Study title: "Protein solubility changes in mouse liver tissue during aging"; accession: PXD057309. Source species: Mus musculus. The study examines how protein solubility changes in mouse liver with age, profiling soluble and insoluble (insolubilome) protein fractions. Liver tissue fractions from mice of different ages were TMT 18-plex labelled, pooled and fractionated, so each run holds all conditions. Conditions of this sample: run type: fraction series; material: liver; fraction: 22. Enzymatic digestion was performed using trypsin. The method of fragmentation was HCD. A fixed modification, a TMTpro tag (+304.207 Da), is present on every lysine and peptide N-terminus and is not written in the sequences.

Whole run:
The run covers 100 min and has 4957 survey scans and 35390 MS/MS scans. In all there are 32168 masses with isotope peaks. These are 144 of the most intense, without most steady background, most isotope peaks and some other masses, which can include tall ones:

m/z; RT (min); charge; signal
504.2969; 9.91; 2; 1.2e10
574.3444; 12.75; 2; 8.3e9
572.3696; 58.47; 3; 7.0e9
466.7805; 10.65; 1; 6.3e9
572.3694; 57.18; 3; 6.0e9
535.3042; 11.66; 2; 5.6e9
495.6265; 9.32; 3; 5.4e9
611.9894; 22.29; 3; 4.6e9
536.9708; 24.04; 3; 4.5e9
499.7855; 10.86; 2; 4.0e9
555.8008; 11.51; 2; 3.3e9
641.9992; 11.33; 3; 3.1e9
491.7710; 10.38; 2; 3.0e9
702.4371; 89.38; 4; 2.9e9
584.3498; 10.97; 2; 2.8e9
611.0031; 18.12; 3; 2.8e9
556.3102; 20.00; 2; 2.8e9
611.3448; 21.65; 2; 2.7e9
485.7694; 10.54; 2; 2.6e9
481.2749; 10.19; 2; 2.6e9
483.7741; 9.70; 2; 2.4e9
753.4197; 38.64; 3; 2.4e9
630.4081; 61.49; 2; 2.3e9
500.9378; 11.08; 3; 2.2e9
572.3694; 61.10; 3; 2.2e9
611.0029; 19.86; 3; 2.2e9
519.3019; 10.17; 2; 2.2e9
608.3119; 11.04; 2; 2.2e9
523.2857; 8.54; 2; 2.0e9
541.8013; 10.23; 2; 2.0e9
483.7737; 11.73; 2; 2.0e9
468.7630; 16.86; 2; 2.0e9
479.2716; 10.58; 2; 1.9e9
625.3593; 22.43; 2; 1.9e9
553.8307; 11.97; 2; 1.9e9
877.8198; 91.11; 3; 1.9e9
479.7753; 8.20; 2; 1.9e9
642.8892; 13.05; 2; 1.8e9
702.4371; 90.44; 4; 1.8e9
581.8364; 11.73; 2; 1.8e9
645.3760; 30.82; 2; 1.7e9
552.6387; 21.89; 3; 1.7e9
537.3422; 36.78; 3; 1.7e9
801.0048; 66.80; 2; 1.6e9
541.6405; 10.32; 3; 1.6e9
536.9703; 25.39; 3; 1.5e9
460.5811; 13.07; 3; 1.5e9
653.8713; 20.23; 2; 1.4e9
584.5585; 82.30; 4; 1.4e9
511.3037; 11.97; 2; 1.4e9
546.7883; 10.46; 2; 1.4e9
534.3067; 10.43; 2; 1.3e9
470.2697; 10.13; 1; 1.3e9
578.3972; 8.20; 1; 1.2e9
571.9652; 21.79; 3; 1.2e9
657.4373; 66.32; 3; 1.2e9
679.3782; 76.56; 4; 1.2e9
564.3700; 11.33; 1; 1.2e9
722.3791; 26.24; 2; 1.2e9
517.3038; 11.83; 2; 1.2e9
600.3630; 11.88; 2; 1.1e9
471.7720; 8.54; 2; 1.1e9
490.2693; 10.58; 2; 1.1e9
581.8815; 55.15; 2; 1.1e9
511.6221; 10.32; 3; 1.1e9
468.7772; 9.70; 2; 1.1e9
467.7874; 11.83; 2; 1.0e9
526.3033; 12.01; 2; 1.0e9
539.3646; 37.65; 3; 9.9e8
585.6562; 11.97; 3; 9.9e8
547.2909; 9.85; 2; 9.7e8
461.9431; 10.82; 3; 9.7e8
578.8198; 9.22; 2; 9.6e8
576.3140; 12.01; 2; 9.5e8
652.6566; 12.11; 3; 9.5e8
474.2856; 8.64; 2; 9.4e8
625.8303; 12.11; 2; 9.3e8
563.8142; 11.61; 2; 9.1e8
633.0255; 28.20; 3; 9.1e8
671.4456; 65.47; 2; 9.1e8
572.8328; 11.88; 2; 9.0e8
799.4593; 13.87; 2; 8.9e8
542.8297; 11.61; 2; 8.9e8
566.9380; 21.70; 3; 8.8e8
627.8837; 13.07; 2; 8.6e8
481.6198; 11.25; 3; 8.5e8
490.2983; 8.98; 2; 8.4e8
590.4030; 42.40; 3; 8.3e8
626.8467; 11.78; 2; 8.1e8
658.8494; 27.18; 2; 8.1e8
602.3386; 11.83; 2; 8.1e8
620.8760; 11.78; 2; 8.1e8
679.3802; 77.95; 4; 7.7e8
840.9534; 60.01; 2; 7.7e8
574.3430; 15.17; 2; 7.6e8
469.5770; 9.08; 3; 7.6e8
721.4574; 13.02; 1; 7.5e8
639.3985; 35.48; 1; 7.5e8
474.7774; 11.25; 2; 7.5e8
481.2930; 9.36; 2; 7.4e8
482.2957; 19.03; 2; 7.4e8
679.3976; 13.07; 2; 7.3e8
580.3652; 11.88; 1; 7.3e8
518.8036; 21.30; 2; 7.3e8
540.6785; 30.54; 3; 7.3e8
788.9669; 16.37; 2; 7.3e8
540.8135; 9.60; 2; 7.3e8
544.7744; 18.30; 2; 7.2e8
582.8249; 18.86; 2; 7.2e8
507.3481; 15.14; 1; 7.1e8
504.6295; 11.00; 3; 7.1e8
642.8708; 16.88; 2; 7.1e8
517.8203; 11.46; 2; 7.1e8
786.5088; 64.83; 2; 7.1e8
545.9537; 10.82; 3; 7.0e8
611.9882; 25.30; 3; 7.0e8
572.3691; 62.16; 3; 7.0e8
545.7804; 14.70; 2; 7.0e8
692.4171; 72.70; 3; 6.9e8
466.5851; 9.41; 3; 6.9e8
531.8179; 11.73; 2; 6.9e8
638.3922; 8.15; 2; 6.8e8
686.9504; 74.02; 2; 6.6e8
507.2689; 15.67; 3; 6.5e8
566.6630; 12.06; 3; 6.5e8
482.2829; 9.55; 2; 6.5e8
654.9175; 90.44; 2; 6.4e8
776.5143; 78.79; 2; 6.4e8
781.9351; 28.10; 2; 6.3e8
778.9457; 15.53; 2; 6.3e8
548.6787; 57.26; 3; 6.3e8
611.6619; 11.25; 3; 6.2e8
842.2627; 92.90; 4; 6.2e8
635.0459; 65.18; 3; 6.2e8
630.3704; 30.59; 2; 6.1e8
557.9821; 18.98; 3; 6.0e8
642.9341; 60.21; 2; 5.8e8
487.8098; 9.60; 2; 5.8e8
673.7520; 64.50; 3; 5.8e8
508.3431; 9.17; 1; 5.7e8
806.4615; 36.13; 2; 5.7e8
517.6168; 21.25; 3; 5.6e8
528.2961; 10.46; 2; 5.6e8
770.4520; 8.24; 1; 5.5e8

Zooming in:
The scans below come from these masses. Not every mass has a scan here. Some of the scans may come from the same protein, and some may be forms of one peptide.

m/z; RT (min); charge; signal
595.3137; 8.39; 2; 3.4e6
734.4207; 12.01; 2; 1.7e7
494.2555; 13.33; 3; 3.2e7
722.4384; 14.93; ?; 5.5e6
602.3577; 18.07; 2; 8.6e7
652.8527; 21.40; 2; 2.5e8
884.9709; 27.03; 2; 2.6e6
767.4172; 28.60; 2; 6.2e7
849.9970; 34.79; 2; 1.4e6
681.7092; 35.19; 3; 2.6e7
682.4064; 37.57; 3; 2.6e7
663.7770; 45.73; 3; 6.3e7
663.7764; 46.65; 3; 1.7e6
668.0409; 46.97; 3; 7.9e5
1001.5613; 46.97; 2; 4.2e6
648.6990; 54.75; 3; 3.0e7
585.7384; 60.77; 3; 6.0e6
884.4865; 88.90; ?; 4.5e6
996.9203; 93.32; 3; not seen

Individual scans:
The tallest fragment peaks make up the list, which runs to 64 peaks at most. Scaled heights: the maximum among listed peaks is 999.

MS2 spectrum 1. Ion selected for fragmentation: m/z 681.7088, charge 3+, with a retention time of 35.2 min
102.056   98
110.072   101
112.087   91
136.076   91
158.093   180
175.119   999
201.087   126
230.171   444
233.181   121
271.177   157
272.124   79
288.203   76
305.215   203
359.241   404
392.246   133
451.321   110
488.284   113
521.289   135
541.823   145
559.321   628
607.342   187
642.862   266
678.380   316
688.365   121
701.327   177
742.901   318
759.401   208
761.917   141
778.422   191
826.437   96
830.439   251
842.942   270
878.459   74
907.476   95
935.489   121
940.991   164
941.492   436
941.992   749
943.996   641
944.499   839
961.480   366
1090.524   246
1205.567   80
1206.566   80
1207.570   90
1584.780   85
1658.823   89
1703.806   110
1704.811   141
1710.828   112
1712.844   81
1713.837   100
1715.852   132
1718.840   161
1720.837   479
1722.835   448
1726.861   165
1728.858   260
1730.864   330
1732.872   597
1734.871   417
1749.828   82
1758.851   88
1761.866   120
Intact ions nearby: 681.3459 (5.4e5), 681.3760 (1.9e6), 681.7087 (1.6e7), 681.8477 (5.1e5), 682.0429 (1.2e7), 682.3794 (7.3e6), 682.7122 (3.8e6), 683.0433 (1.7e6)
Best match: SEKEMAAEAEALR
Confidence: 99%
Alternative assignments: nothing close
Fragment annotation:
- y(1), 175.119
- y(5), 559.321
- y(3), 359.241
- y(9), 961.480
- b(8)(2+), 742.901
- b(7)(2+), 678.380
- b(10)(2+), 842.942
- b(6)(2+), 642.862
- y(8), 830.439
- y(10), 1090.524
- y(7), 759.401
- intact tag, 305.215
- b(9)(2+), 778.422
- b(5)(2+), 607.342
- y(1)-NH3, 158.093
- y(2)-NH3, 271.177
- b(4)(2+), 541.823
- y(11)(2+), 761.917
- b(2), 521.289
- b(1), 392.246
- internal AE, 201.087
- y(6), 688.365
- y(4), 488.284
- E immonium, 102.056
- y(12)(2+), 826.437
- R-NH3 immonium, 112.087
- internal AAE, 272.124
- y(2), 288.203
- b(11)(2+), 878.459

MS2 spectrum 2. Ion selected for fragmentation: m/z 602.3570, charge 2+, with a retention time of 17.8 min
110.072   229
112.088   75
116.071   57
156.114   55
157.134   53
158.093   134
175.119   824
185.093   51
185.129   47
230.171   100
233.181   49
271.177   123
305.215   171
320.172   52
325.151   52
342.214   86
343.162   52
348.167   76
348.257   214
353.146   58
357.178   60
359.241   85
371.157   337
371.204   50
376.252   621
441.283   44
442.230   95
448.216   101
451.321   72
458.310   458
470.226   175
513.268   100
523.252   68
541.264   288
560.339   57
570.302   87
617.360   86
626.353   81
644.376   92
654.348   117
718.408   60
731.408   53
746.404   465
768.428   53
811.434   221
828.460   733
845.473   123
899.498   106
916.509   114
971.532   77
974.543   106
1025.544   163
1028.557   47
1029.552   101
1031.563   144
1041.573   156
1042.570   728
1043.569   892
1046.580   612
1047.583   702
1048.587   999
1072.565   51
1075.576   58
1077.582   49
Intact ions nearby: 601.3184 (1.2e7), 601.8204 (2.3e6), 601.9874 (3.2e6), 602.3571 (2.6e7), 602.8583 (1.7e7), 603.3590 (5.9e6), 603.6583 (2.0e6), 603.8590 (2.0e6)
Best match: APSGEVAIR
Confidence: 99%
Alternative assignments: nothing close
Fragment annotation:
- y(1), 175.119
- y(8), 828.460
- b(1), 376.252
- b(5), 746.404
- y(4), 458.310
- internal PSGE, 371.157
- internal PSGEVA, 541.264
- y(8)-NH3, 811.434
- a(1), 348.257
- internal PSGEV, 470.226
- intact tag, 305.215
- y(1)-NH3, 158.093
- y(2)-NH3, 271.177
- b(6), 845.473
- b(7), 916.509
- y(6), 644.376
- y(3)-NH3, 342.214
- b(4), 617.360
- y(3), 359.241
- R-NH3 immonium, 112.088
- internal GEVA, 357.178
- a(5), 718.408
- b(3), 560.339
- y(7), 731.408
- y(4)-NH3, 441.283

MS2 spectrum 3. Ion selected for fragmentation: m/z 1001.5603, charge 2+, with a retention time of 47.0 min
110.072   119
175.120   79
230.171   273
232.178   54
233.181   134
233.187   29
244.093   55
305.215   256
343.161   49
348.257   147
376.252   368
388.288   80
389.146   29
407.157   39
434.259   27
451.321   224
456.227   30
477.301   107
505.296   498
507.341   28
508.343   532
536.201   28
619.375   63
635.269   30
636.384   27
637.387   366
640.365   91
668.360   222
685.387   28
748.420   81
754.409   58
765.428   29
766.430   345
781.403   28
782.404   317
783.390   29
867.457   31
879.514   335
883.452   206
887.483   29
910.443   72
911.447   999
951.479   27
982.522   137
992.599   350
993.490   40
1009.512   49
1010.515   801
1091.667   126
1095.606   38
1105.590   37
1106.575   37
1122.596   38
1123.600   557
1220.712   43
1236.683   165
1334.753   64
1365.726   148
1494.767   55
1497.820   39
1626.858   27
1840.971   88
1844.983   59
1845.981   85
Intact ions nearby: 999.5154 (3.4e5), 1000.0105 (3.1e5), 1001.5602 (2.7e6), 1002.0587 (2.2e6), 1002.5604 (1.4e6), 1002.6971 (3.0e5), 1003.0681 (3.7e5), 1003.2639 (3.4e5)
Best match: AEYNEVLLEEGK
Confidence: 99%
Alternative assignments: nothing close
Fragment annotation:
- b(5), 911.447
- b(6), 1010.515
- b(7), 1123.600
- y(2), 508.343
- b(2), 505.296
- b(1), 376.252
- y(3), 637.387
- y(6), 992.599
- y(4), 766.430
- y(5), 879.514
- b(4), 782.404
- intact tag, 305.215
- y(1), 451.321
- b(3), 668.360
- a(5), 883.452
- b(8), 1236.683
- b(9), 1365.726
- a(1), 348.257
- a(6), 982.522
- y(7), 1091.667
- a(2), 477.301
- a(3), 640.365
- y(4)-H2O, 748.420
- y(9), 1334.753
- y(3)-H2O, 619.375
- a(4), 754.409
- internal NE, 244.093
- b(10), 1494.767
- internal NEV, 343.161
- y(8), 1220.712
- b(6)-NH3, 993.490
- y(10), 1497.820
- internal EYN, 407.157
- a(7), 1095.606
- b(7)-H2O, 1105.590
- b(7)-NH3, 1106.575
- internal EYN-H2O, 389.146
- internal EYNE, 536.201
- y(11), 1626.858

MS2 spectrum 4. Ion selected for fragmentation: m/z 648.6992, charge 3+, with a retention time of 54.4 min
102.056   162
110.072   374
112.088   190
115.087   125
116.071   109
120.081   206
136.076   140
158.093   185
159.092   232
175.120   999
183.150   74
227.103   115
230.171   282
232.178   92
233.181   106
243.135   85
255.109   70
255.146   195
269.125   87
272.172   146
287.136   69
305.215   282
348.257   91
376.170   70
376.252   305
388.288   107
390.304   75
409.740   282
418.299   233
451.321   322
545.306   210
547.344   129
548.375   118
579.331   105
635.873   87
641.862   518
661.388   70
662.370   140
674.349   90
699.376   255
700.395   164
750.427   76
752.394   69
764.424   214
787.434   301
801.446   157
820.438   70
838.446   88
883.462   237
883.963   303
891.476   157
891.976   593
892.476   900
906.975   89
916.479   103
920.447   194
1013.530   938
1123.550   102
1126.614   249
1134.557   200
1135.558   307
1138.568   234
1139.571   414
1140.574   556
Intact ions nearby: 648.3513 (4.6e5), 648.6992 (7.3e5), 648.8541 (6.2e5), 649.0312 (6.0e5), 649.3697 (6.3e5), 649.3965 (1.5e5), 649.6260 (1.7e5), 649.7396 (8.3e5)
Best match: IEDRIPELEQLER
Confidence: 99%
Alternative assignments: nothing close
Fragment annotation:
- y(1), 175.120
- y(8), 1013.530
- y(10)(2+), 641.862
- y(6), 787.434
- b(4)(2+), 409.740
- intact tag, 305.215
- y(11)(2+), 699.376
- y(9), 1126.614
- b(1), 418.299
- b(10)(2+), 764.424
- y(4), 545.306
- R-NH3 immonium, 112.088
- y(1)-NH3, 158.093
- b(9)(2+), 700.395
- E immonium, 102.056
- b(4)-NH3, 801.446
- b(3), 662.370
- b(2), 547.344
- b(7)(2+), 579.331
- y(7), 916.479
- y(5), 674.349
- b(8)(2+), 635.873
- a(1), 390.304
- y(2)-NH3, 287.136

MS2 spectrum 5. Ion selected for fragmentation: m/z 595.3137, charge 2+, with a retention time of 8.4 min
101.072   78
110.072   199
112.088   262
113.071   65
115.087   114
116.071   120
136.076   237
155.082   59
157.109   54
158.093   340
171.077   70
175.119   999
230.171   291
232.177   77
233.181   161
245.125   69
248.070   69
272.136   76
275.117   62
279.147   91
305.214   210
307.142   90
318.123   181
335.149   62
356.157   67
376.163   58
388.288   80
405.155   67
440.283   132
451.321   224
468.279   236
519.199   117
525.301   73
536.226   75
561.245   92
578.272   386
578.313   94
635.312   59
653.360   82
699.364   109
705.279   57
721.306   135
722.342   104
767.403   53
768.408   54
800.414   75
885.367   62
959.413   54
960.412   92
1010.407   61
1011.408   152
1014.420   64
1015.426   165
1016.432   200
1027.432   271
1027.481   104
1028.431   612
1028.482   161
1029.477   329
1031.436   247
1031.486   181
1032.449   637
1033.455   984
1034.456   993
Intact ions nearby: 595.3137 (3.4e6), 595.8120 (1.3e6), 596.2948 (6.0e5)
Best match: YSSGTQSR
Confidence: 98%
Alternative assignments: nothing close
Fragment annotation:
- y(1), 175.119
- y(1)-NH3, 158.093
- R-NH3 immonium, 112.088
- Y immonium, 136.076
- b(1), 468.279
- intact tag, 305.214
- a(1), 440.283
- b(4), 699.364
- y(7), 722.342
- Q immonium, 101.072
- b(5), 800.414
- y(2)-NH3, 245.125
- y(6), 635.312
- y(1)-H2O, 157.109

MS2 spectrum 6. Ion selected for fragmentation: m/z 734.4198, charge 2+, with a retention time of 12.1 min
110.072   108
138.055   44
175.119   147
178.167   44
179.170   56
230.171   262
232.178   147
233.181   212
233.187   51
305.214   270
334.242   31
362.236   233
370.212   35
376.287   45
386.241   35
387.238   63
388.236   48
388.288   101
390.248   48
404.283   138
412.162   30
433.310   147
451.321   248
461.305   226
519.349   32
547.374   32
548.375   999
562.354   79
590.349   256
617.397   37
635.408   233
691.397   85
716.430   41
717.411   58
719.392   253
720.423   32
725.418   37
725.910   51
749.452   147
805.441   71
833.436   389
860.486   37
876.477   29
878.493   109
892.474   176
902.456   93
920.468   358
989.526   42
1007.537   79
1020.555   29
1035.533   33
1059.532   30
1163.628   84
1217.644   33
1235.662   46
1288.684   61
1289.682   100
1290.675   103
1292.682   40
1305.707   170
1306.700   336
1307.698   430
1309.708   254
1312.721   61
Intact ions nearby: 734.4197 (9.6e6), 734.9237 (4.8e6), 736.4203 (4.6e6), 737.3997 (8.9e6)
Best match: GVEENSPK
Confidence: 99%
Alternative assignments: nothing close
Fragment annotation:
- y(2), 548.375
- b(5), 833.436
- b(6), 920.468
- intact tag, 305.214
- b(3), 590.349
- b(4), 719.392
- y(1), 451.321
- y(3), 635.408
- b(1), 362.236
- b(2), 461.305
- a(6), 892.474
- a(2), 433.310
- y(4), 749.452
- y(5), 878.493
- b(6)-H2O, 902.456
- a(4), 691.397
- y(6), 1007.537
- a(3), 562.354
- a(5), 805.441
- precursor-NH3(2+), 725.910
- y(6)-H2O, 989.526
- y(5)-H2O, 860.486
- y(3)-H2O, 617.397
- precursor-H2O(2+), 725.418
- a(1), 334.242

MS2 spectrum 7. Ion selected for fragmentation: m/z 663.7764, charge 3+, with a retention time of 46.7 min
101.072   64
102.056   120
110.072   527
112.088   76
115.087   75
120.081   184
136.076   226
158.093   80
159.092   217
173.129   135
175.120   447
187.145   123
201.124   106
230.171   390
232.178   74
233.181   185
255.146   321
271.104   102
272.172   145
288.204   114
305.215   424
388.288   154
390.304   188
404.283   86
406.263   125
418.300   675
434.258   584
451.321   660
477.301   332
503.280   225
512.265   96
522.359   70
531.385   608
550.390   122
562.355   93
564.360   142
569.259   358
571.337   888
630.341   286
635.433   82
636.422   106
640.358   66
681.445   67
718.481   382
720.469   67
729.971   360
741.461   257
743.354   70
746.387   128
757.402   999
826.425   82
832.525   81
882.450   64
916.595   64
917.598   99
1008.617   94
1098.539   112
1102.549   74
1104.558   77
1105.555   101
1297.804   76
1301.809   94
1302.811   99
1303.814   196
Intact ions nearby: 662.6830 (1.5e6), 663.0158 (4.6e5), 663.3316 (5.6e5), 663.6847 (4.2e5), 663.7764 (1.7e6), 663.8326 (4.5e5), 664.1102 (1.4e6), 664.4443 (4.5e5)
Best match: LLPPKNPAVK
Confidence: 99%
Alternative assignments: nothing close
Fragment annotation:
- b(1), 418.300
- y(1), 451.321
- b(2), 531.385
- intact tag, 305.215
- y(4), 718.481
- y(8)(2+), 729.971
- internal PPKN, 741.461
- a(1), 390.304
- y(2), 550.390
- b(6)(2+), 636.422
- y(5), 832.525
- b(8)(2+), 720.469
- y(7)(2+), 681.445

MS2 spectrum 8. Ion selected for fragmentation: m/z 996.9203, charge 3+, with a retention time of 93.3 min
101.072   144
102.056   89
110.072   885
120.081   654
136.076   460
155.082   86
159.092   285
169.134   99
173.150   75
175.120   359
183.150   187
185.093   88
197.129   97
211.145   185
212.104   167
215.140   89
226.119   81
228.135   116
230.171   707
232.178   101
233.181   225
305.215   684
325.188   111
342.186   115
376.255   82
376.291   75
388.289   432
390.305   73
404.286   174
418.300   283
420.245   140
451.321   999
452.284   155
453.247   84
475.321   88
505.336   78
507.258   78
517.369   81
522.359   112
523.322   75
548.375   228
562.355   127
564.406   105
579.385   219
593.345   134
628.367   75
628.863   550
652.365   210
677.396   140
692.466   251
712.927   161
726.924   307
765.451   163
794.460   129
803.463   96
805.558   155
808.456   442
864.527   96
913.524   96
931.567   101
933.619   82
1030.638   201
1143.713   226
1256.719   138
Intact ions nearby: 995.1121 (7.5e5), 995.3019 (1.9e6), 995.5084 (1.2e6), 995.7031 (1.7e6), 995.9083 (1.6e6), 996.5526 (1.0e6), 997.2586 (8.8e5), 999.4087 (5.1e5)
Best match: DGKEFAPVYPIMVQLLQK
Confidence: 99%
Alternative assignments: nothing close
Fragment annotation:
- y(1), 451.321
- intact tag, 305.215
- F immonium, 120.081
- b(6)(2+), 628.863
- Y immonium, 136.076
- b(9)(2+), 808.456
- b(8)(2+), 726.924
- y(3), 692.466
- y(2), 579.385
- y(4), 805.558
- Q immonium, 101.072
- b(7)(2+), 677.396
- b(1), 420.245
- b(6), 1256.719
- b(5)(2+), 593.345
- y(2)-NH3, 562.355
- internal PIM, 342.186
- b(11)(2+), 913.524
- E immonium, 102.056

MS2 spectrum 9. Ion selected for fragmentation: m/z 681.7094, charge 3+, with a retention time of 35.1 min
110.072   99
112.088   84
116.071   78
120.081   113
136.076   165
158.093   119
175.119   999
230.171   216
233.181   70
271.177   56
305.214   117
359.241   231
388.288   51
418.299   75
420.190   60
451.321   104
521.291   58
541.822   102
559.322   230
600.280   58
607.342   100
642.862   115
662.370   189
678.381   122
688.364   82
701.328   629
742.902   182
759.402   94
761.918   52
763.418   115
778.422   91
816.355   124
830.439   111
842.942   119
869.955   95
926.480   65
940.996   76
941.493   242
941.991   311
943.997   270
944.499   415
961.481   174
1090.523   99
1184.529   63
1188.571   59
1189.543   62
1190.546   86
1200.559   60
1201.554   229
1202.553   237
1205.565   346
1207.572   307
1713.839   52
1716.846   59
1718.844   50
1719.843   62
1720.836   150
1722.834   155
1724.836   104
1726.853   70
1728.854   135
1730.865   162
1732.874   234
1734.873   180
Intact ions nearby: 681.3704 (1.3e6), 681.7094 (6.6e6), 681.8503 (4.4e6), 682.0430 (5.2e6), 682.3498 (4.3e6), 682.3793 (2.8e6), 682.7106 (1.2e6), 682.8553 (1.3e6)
Same precursor as scan 1 and at about the same time. The peaks in common include scan 1's y(3), y(5), y(6), y(7), y(8), y(9), y(10) and y(11)(2+).
Best match: SEKEMAAEAEALR
Confidence: 99%
Alternative assignments: nothing close
Fragment annotation:
- y(1), 175.119
- y(3), 359.241
- y(5), 559.322
- b(8)(2+), 742.902
- y(9), 961.481
- b(7)(2+), 678.381
- b(10)(2+), 842.942
- y(1)-NH3, 158.093
- intact tag, 305.214
- b(6)(2+), 642.862
- y(8), 830.439
- b(4)(2+), 541.822
- b(5)(2+), 607.342
- y(10), 1090.523
- b(11)-NH3(2+), 869.955
- y(7), 759.402
- b(9)(2+), 778.422
- R-NH3 immonium, 112.088
- y(6), 688.364
- b(2), 521.291
- y(2)-NH3, 271.177
- y(11)(2+), 761.918
Probably co-isolated: LEDTYFDR, 2+, precursor 681.85. Ions: y(4) 600.280, b(3) 662.370, y(5) 701.328, b(4) 763.418, y(6) 816.355, b(5) 926.480, b(7) 1188.571

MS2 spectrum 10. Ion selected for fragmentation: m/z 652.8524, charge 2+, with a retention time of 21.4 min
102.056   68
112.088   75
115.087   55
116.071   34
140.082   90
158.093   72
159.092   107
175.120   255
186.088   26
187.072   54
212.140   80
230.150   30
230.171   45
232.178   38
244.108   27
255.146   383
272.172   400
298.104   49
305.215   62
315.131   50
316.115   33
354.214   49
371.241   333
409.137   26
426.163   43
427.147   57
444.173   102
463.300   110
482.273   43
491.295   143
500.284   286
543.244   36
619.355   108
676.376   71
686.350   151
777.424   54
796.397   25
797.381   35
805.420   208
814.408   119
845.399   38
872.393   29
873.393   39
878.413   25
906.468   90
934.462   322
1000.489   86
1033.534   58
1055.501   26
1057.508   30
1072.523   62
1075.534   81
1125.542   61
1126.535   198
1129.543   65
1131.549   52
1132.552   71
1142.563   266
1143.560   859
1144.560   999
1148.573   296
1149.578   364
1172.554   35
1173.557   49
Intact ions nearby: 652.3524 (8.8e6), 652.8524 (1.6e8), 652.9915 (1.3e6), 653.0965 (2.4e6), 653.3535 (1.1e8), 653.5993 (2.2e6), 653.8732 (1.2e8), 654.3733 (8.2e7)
Best match: WQGEEVPR
Confidence: 99%
Alternative assignments: nothing close
Fragment annotation:
- y(2), 272.172
- y(2)-NH3, 255.146
- y(3), 371.241
- b(5), 934.462
- y(4), 500.284
- y(1), 175.120
- b(4), 805.420
- y(6), 686.350
- b(1), 491.295
- y(7), 814.408
- a(1), 463.300
- b(2), 619.355
- W immonium, 159.092
- internal QGEE, 444.173
- a(5), 906.468
- R-NH3 immonium, 112.088
- y(1)-NH3, 158.093
- b(3), 676.376
- E immonium, 102.056
- intact tag, 305.215
- b(6), 1033.534
- a(4), 777.424
- internal QGE, 315.131
- y(3)-NH3, 354.214
- internal GEE-H2O, 298.104
- y(4)-H2O, 482.273
- y(7)-NH3, 797.381
- internal GEE, 316.115
- y(7)-H2O, 796.397

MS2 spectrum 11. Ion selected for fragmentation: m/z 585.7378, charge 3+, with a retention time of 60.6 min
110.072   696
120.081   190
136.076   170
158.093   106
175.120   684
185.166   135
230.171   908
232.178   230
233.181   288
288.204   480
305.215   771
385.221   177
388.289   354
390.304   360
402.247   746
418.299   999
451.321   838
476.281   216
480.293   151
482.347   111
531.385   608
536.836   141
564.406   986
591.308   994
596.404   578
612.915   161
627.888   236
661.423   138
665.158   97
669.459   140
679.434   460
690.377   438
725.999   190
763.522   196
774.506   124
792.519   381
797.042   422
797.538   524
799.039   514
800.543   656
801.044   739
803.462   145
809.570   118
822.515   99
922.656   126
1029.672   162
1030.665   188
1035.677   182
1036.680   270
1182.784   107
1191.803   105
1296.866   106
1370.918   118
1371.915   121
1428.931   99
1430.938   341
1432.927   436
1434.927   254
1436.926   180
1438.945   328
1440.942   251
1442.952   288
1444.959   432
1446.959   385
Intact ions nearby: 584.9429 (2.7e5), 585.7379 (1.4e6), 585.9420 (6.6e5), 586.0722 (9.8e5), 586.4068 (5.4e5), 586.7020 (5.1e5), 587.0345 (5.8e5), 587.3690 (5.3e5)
Best match: IIKDILK
Confidence: 75%
Alternative assignments: IIKIDLK, 20%
The peaks leave doubt about the order of one residue pair.
Fragment annotation for the first candidate:
- b(1), 418.299
- y(2), 564.406
- y(1), 451.321
- intact tag, 305.215
- b(2), 531.385
- b(5)(2+), 596.404
- y(4), 792.519
- a(1), 390.304
- y(5)(2+), 612.915
- y(6)(2+), 669.459
- internal IKD, 661.423
- y(4)-H2O, 774.506
- b(3)(2+), 482.347
- b(5), 1191.803

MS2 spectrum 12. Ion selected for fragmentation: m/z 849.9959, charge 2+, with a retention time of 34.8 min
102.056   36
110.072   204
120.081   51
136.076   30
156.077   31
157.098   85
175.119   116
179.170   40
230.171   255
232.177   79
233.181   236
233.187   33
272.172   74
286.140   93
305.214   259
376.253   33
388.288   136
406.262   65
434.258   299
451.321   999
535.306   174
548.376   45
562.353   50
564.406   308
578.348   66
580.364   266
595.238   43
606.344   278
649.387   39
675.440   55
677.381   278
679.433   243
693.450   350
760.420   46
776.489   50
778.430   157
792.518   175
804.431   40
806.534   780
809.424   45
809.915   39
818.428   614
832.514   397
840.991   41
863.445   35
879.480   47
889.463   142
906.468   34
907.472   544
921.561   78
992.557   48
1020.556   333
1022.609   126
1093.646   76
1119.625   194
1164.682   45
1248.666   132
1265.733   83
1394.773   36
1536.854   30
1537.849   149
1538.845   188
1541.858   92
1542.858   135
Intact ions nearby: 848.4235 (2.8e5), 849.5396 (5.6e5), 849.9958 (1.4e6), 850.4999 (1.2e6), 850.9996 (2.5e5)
Best match: ETAATEIVEK
Confidence: 99%
Alternative assignments: nothing close
Fragment annotation:
- y(1), 451.321
- b(6), 907.472
- b(7), 1020.556
- b(1), 434.258
- b(3), 606.344
- b(4), 677.381
- y(2), 580.364
- intact tag, 305.214
- y(3), 679.433
- b(8), 1119.625
- y(4), 792.518
- b(2), 535.306
- b(5), 778.430
- b(6)-H2O, 889.463
- b(9), 1248.666
- y(6), 1022.609
- y(9), 1265.733
- y(5), 921.561
- y(7), 1093.646
- a(3), 578.348
- a(1), 406.262
- y(2)-H2O, 562.353
- a(7), 992.557
- a(6), 879.480
- b(5)-H2O, 760.420
- y(8), 1164.682
- precursor-H2O(2+), 840.991
- a(4), 649.387
- E immonium, 102.056

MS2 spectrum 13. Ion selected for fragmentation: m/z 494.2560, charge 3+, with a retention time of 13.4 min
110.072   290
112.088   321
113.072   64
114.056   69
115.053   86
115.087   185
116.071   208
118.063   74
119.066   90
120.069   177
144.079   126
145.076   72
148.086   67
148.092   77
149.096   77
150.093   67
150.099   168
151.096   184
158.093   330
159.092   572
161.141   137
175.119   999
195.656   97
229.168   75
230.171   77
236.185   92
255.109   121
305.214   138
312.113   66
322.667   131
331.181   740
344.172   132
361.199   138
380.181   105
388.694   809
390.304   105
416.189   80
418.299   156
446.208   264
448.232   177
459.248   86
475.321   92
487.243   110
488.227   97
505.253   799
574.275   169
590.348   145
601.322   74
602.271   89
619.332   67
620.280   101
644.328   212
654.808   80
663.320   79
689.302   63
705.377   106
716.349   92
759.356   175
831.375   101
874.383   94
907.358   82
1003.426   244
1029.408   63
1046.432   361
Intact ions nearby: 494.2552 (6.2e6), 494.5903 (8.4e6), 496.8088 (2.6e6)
Best match: IGDDDRGSWR
Confidence: 99%
Alternative assignments: nothing close
Fragment annotation:
- y(1), 175.119
- y(6)(2+), 388.694
- y(4), 505.253
- y(5)(2+), 331.181
- W immonium, 159.092
- y(9)-NH3, 1046.432
- y(1)-NH3, 158.093
- R-NH3 immonium, 112.088
- y(7)(2+), 446.208
- y(5)-NH3, 644.328
- y(3), 448.232
- y(6)-NH3, 759.356
- b(1), 418.299
- b(3), 590.348
- intact tag, 305.214
- y(2), 361.199
- y(2)-NH3, 344.172
- y(5)-NH3(2+), 322.667
- y(4)-H2O, 487.243
- b(4), 705.377
- y(6)-NH3(2+), 380.181
- a(1), 390.304
- y(4)-NH3, 488.227
- y(7)-NH3, 874.383
- b(2), 475.321
- internal DRGS, 416.189

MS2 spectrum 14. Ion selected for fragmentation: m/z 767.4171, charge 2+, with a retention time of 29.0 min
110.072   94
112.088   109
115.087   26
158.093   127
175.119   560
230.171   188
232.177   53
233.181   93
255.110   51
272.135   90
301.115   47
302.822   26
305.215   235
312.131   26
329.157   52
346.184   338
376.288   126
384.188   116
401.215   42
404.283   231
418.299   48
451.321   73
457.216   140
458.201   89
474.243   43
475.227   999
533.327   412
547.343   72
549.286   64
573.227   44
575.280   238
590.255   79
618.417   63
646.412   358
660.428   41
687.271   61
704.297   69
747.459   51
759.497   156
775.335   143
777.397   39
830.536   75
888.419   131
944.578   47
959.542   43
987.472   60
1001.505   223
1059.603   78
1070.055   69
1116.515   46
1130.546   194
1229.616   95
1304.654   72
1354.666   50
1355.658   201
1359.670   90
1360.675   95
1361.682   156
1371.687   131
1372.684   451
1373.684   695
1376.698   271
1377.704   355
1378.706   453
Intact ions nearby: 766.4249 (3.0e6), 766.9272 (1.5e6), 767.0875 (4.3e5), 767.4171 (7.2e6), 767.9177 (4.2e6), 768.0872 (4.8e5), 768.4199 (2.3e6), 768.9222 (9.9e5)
Best match: LEISPDSSPER
Confidence: 75%
Alternative assignments: LDIPTGMTPER, 15%
More than one sequence is compatible with the scan.
Fragment annotation for the first candidate:
- y(1), 175.119
- y(5), 575.280
- intact tag, 305.215
- y(1)-NH3, 158.093
- y(3)-NH3, 384.188
- R-NH3 immonium, 112.088
- b(2), 547.343
- y(9), 987.472
- b(4), 747.459
- b(1), 418.299
- y(10), 1116.515
- b(6), 959.542
- y(3), 401.215
- b(3), 660.428

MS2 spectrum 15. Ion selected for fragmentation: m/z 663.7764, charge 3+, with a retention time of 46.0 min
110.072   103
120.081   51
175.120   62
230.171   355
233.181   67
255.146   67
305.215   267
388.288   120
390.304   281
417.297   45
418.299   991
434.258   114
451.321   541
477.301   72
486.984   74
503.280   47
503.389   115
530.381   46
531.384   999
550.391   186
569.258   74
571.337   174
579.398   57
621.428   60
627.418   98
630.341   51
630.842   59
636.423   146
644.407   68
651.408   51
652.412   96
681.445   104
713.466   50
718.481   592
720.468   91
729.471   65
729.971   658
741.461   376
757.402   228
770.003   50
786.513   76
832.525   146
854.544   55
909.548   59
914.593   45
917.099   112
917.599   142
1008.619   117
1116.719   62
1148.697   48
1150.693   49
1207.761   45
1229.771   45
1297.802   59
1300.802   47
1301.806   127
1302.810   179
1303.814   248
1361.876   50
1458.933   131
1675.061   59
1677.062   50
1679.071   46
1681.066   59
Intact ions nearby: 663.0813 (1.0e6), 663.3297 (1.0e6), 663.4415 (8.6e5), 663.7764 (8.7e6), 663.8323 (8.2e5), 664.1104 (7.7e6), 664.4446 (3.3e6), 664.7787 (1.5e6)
The same precursor as scan 7. Recurring here: scan 7's b(6)(2+), b(8)(2+), y(1), y(2), y(4), y(5), y(7)(2+) and y(8)(2+).
Best match: LLPPKNPAVK
Confidence: 99%
Alternative assignments: nothing close
Fragment annotation:
- b(2), 531.384
- b(1), 418.299
- y(8)(2+), 729.971
- y(4), 718.481
- y(1), 451.321
- internal PPKN, 741.461
- a(1), 390.304
- intact tag, 305.215
- y(2), 550.391
- b(6)(2+), 636.423
- y(5), 832.525
- y(8), 1458.933
- a(2), 503.389
- y(7)(2+), 681.445
- b(6)-H2O(2+), 627.418
- b(8)(2+), 720.468
- y(9)(2+), 786.513
- y(8)(3+), 486.984
- internal PKN, 644.407
- y(3), 621.428
- internal PPKNPA, 909.548
- b(5)(2+), 579.398
- y(7), 1361.876
- b(9)(2+), 770.003

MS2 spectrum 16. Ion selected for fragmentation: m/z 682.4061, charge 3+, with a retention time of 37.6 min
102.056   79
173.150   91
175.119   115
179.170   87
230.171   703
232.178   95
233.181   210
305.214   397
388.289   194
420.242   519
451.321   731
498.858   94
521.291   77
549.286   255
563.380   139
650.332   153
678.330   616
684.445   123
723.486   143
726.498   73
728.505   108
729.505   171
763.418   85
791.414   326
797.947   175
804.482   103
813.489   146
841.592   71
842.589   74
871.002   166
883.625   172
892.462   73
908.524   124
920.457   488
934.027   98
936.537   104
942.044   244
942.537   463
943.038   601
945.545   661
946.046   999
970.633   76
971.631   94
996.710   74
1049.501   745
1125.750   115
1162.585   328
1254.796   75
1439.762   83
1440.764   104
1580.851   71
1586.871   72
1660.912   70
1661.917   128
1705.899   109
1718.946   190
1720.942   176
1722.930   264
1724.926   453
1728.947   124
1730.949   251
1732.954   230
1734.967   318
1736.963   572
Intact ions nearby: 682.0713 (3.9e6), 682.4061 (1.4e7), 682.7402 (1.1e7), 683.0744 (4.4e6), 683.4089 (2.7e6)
Best match: DEELEEIKK
Confidence: 99%
Alternative assignments: nothing close
Fragment annotation:
- b(6), 1049.501
- y(1), 451.321
- b(3), 678.330
- b(1), 420.242
- b(5), 920.457
- intact tag, 305.214
- b(7), 1162.585
- b(4), 791.414
- b(2), 549.286
- b(8)(2+), 797.947
- y(2), 883.625
- a(3), 650.332
- y(8)(2+), 813.489
- y(4)(2+), 563.380
- y(6)(2+), 684.445
- y(4), 1125.750
- y(8)-H2O(2+), 804.482
- y(3)(2+), 498.858
- a(4), 763.418
- E immonium, 102.056
- a(2), 521.291
- y(5), 1254.796
- y(3), 996.710
- a(5), 892.462

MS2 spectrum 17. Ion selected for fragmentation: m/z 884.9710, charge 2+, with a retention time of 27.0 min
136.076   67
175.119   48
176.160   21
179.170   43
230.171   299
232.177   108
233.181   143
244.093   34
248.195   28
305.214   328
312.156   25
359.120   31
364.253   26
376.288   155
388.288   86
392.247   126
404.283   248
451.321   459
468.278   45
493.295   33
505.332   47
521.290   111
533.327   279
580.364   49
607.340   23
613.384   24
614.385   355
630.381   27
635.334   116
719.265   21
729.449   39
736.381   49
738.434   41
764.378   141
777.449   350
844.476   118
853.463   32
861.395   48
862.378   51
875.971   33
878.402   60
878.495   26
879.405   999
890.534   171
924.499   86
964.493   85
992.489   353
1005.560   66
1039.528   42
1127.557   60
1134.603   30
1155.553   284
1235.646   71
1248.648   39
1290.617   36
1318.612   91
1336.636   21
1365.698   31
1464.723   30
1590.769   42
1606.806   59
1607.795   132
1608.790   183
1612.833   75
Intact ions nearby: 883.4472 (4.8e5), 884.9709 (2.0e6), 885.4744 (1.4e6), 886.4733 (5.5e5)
Best match: SENEDIYYK
Confidence: 99%
Alternative assignments: nothing close
Fragment annotation:
- b(5), 879.405
- y(1), 451.321
- y(2), 614.385
- b(6), 992.489
- y(3), 777.449
- intact tag, 305.214
- b(7), 1155.553
- y(4), 890.534
- b(4), 764.378
- b(1), 392.247
- b(3), 635.334
- b(2), 521.290
- b(8), 1318.612
- a(6), 964.493
- Y immonium, 136.076
- y(5), 1005.560
- a(7), 1127.557
- b(5)-NH3, 862.378
- a(4), 736.381
- b(5)-H2O, 861.395
- y(7), 1248.648
- a(8), 1290.617
- internal EN, 244.093
- a(2), 493.295
- precursor-H2O(2+), 875.971
- internal NED, 359.120
- y(6), 1134.603
- a(1), 364.253
- a(3), 607.340

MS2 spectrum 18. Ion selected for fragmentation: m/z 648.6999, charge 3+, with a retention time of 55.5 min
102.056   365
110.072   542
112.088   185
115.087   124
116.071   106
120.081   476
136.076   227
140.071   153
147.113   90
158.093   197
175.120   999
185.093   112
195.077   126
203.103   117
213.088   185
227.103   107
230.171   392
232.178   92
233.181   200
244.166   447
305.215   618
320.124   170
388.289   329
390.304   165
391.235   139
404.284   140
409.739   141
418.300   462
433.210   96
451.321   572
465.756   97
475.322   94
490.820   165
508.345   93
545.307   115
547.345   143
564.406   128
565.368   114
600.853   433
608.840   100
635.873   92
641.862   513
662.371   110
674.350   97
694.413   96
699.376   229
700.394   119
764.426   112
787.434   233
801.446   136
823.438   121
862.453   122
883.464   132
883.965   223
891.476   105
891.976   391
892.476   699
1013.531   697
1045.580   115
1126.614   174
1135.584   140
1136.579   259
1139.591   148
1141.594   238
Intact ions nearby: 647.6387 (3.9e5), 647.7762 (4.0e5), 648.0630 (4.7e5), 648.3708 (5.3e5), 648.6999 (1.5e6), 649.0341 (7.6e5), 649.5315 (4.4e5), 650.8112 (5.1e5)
Same precursor as scan 4. The peaks in common include scan 4's y(1), y(4), y(5), y(6), y(8), y(9), y(10)(2+) and y(11)(2+).
Best match: IEDRIPELEQLER
Confidence: 99%
Alternative assignments: nothing close
Fragment annotation:
- y(1), 175.120
- y(8), 1013.531
- intact tag, 305.215
- y(10)(2+), 641.862
- b(1), 418.300
- E immonium, 102.056
- y(6), 787.434
- y(11)(2+), 699.376
- y(1)-NH3, 158.093
- R-NH3 immonium, 112.088
- y(9), 1126.614
- a(1), 390.304
- b(2), 547.345
- b(4)(2+), 409.739
- b(4)-NH3, 801.446
- b(9)(2+), 700.394
- y(4), 545.307
- b(10)(2+), 764.426
- b(3), 662.371
- y(5), 674.350
- b(8)(2+), 635.873

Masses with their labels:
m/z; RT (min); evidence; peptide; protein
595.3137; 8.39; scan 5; YSSGTQSR; Adgrl2
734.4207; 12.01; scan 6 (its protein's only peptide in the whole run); GVEENSPK; Adck5 (rests on one peptide)
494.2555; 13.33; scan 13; IGDDDRGSWR; Eif3a
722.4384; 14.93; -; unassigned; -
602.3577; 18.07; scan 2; APSGEVAIR; Cpne3
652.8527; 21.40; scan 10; WQGEEVPR; Lima1
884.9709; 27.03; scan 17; SENEDIYYK; Adgrl2
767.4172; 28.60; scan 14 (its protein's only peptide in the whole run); LEISPDSSPER (uncertain); Pkp2, if the peptide is right (rests on one peptide)
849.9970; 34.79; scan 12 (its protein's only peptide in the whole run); ETAATEIVEK; Pars2 (rests on one peptide)
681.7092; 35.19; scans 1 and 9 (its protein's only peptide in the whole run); SEKEMAAEAEALR; Fhit (rests on one peptide)
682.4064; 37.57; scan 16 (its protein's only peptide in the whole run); DEELEEIKK; Chp1 (rests on one peptide)
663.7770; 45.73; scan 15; LLPPKNPAVK; Cpne3
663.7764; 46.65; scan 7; LLPPKNPAVK; Cpne3
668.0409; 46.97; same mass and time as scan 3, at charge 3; AEYNEVLLEEGK; Ripk1
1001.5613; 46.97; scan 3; AEYNEVLLEEGK; Ripk1
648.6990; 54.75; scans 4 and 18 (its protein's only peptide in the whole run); IEDRIPELEQLER; Utp6 (rests on one peptide)
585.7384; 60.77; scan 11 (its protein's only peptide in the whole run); IIKDILK (uncertain); Prpf40a (or a close relative), if the peptide is right (rests on one peptide)
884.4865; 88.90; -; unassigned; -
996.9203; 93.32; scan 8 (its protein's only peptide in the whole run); DGKEFAPVYPIMVQLLQK; Cog5 (rests on one peptide)

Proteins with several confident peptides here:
- Scans 2, 7 and 15: 2 peptides of Copine-3 (Cpne3, Q8BT60). These scans cover residues 476-484 and 524-533 of its 533 residues.
- Scans 5 and 17: 2 peptides of Adhesion G protein-coupled receptor L2 (Adgrl2, Q8JZZ7). These scans cover residues 1156-1163 and 1428-1436 of its 1487 residues.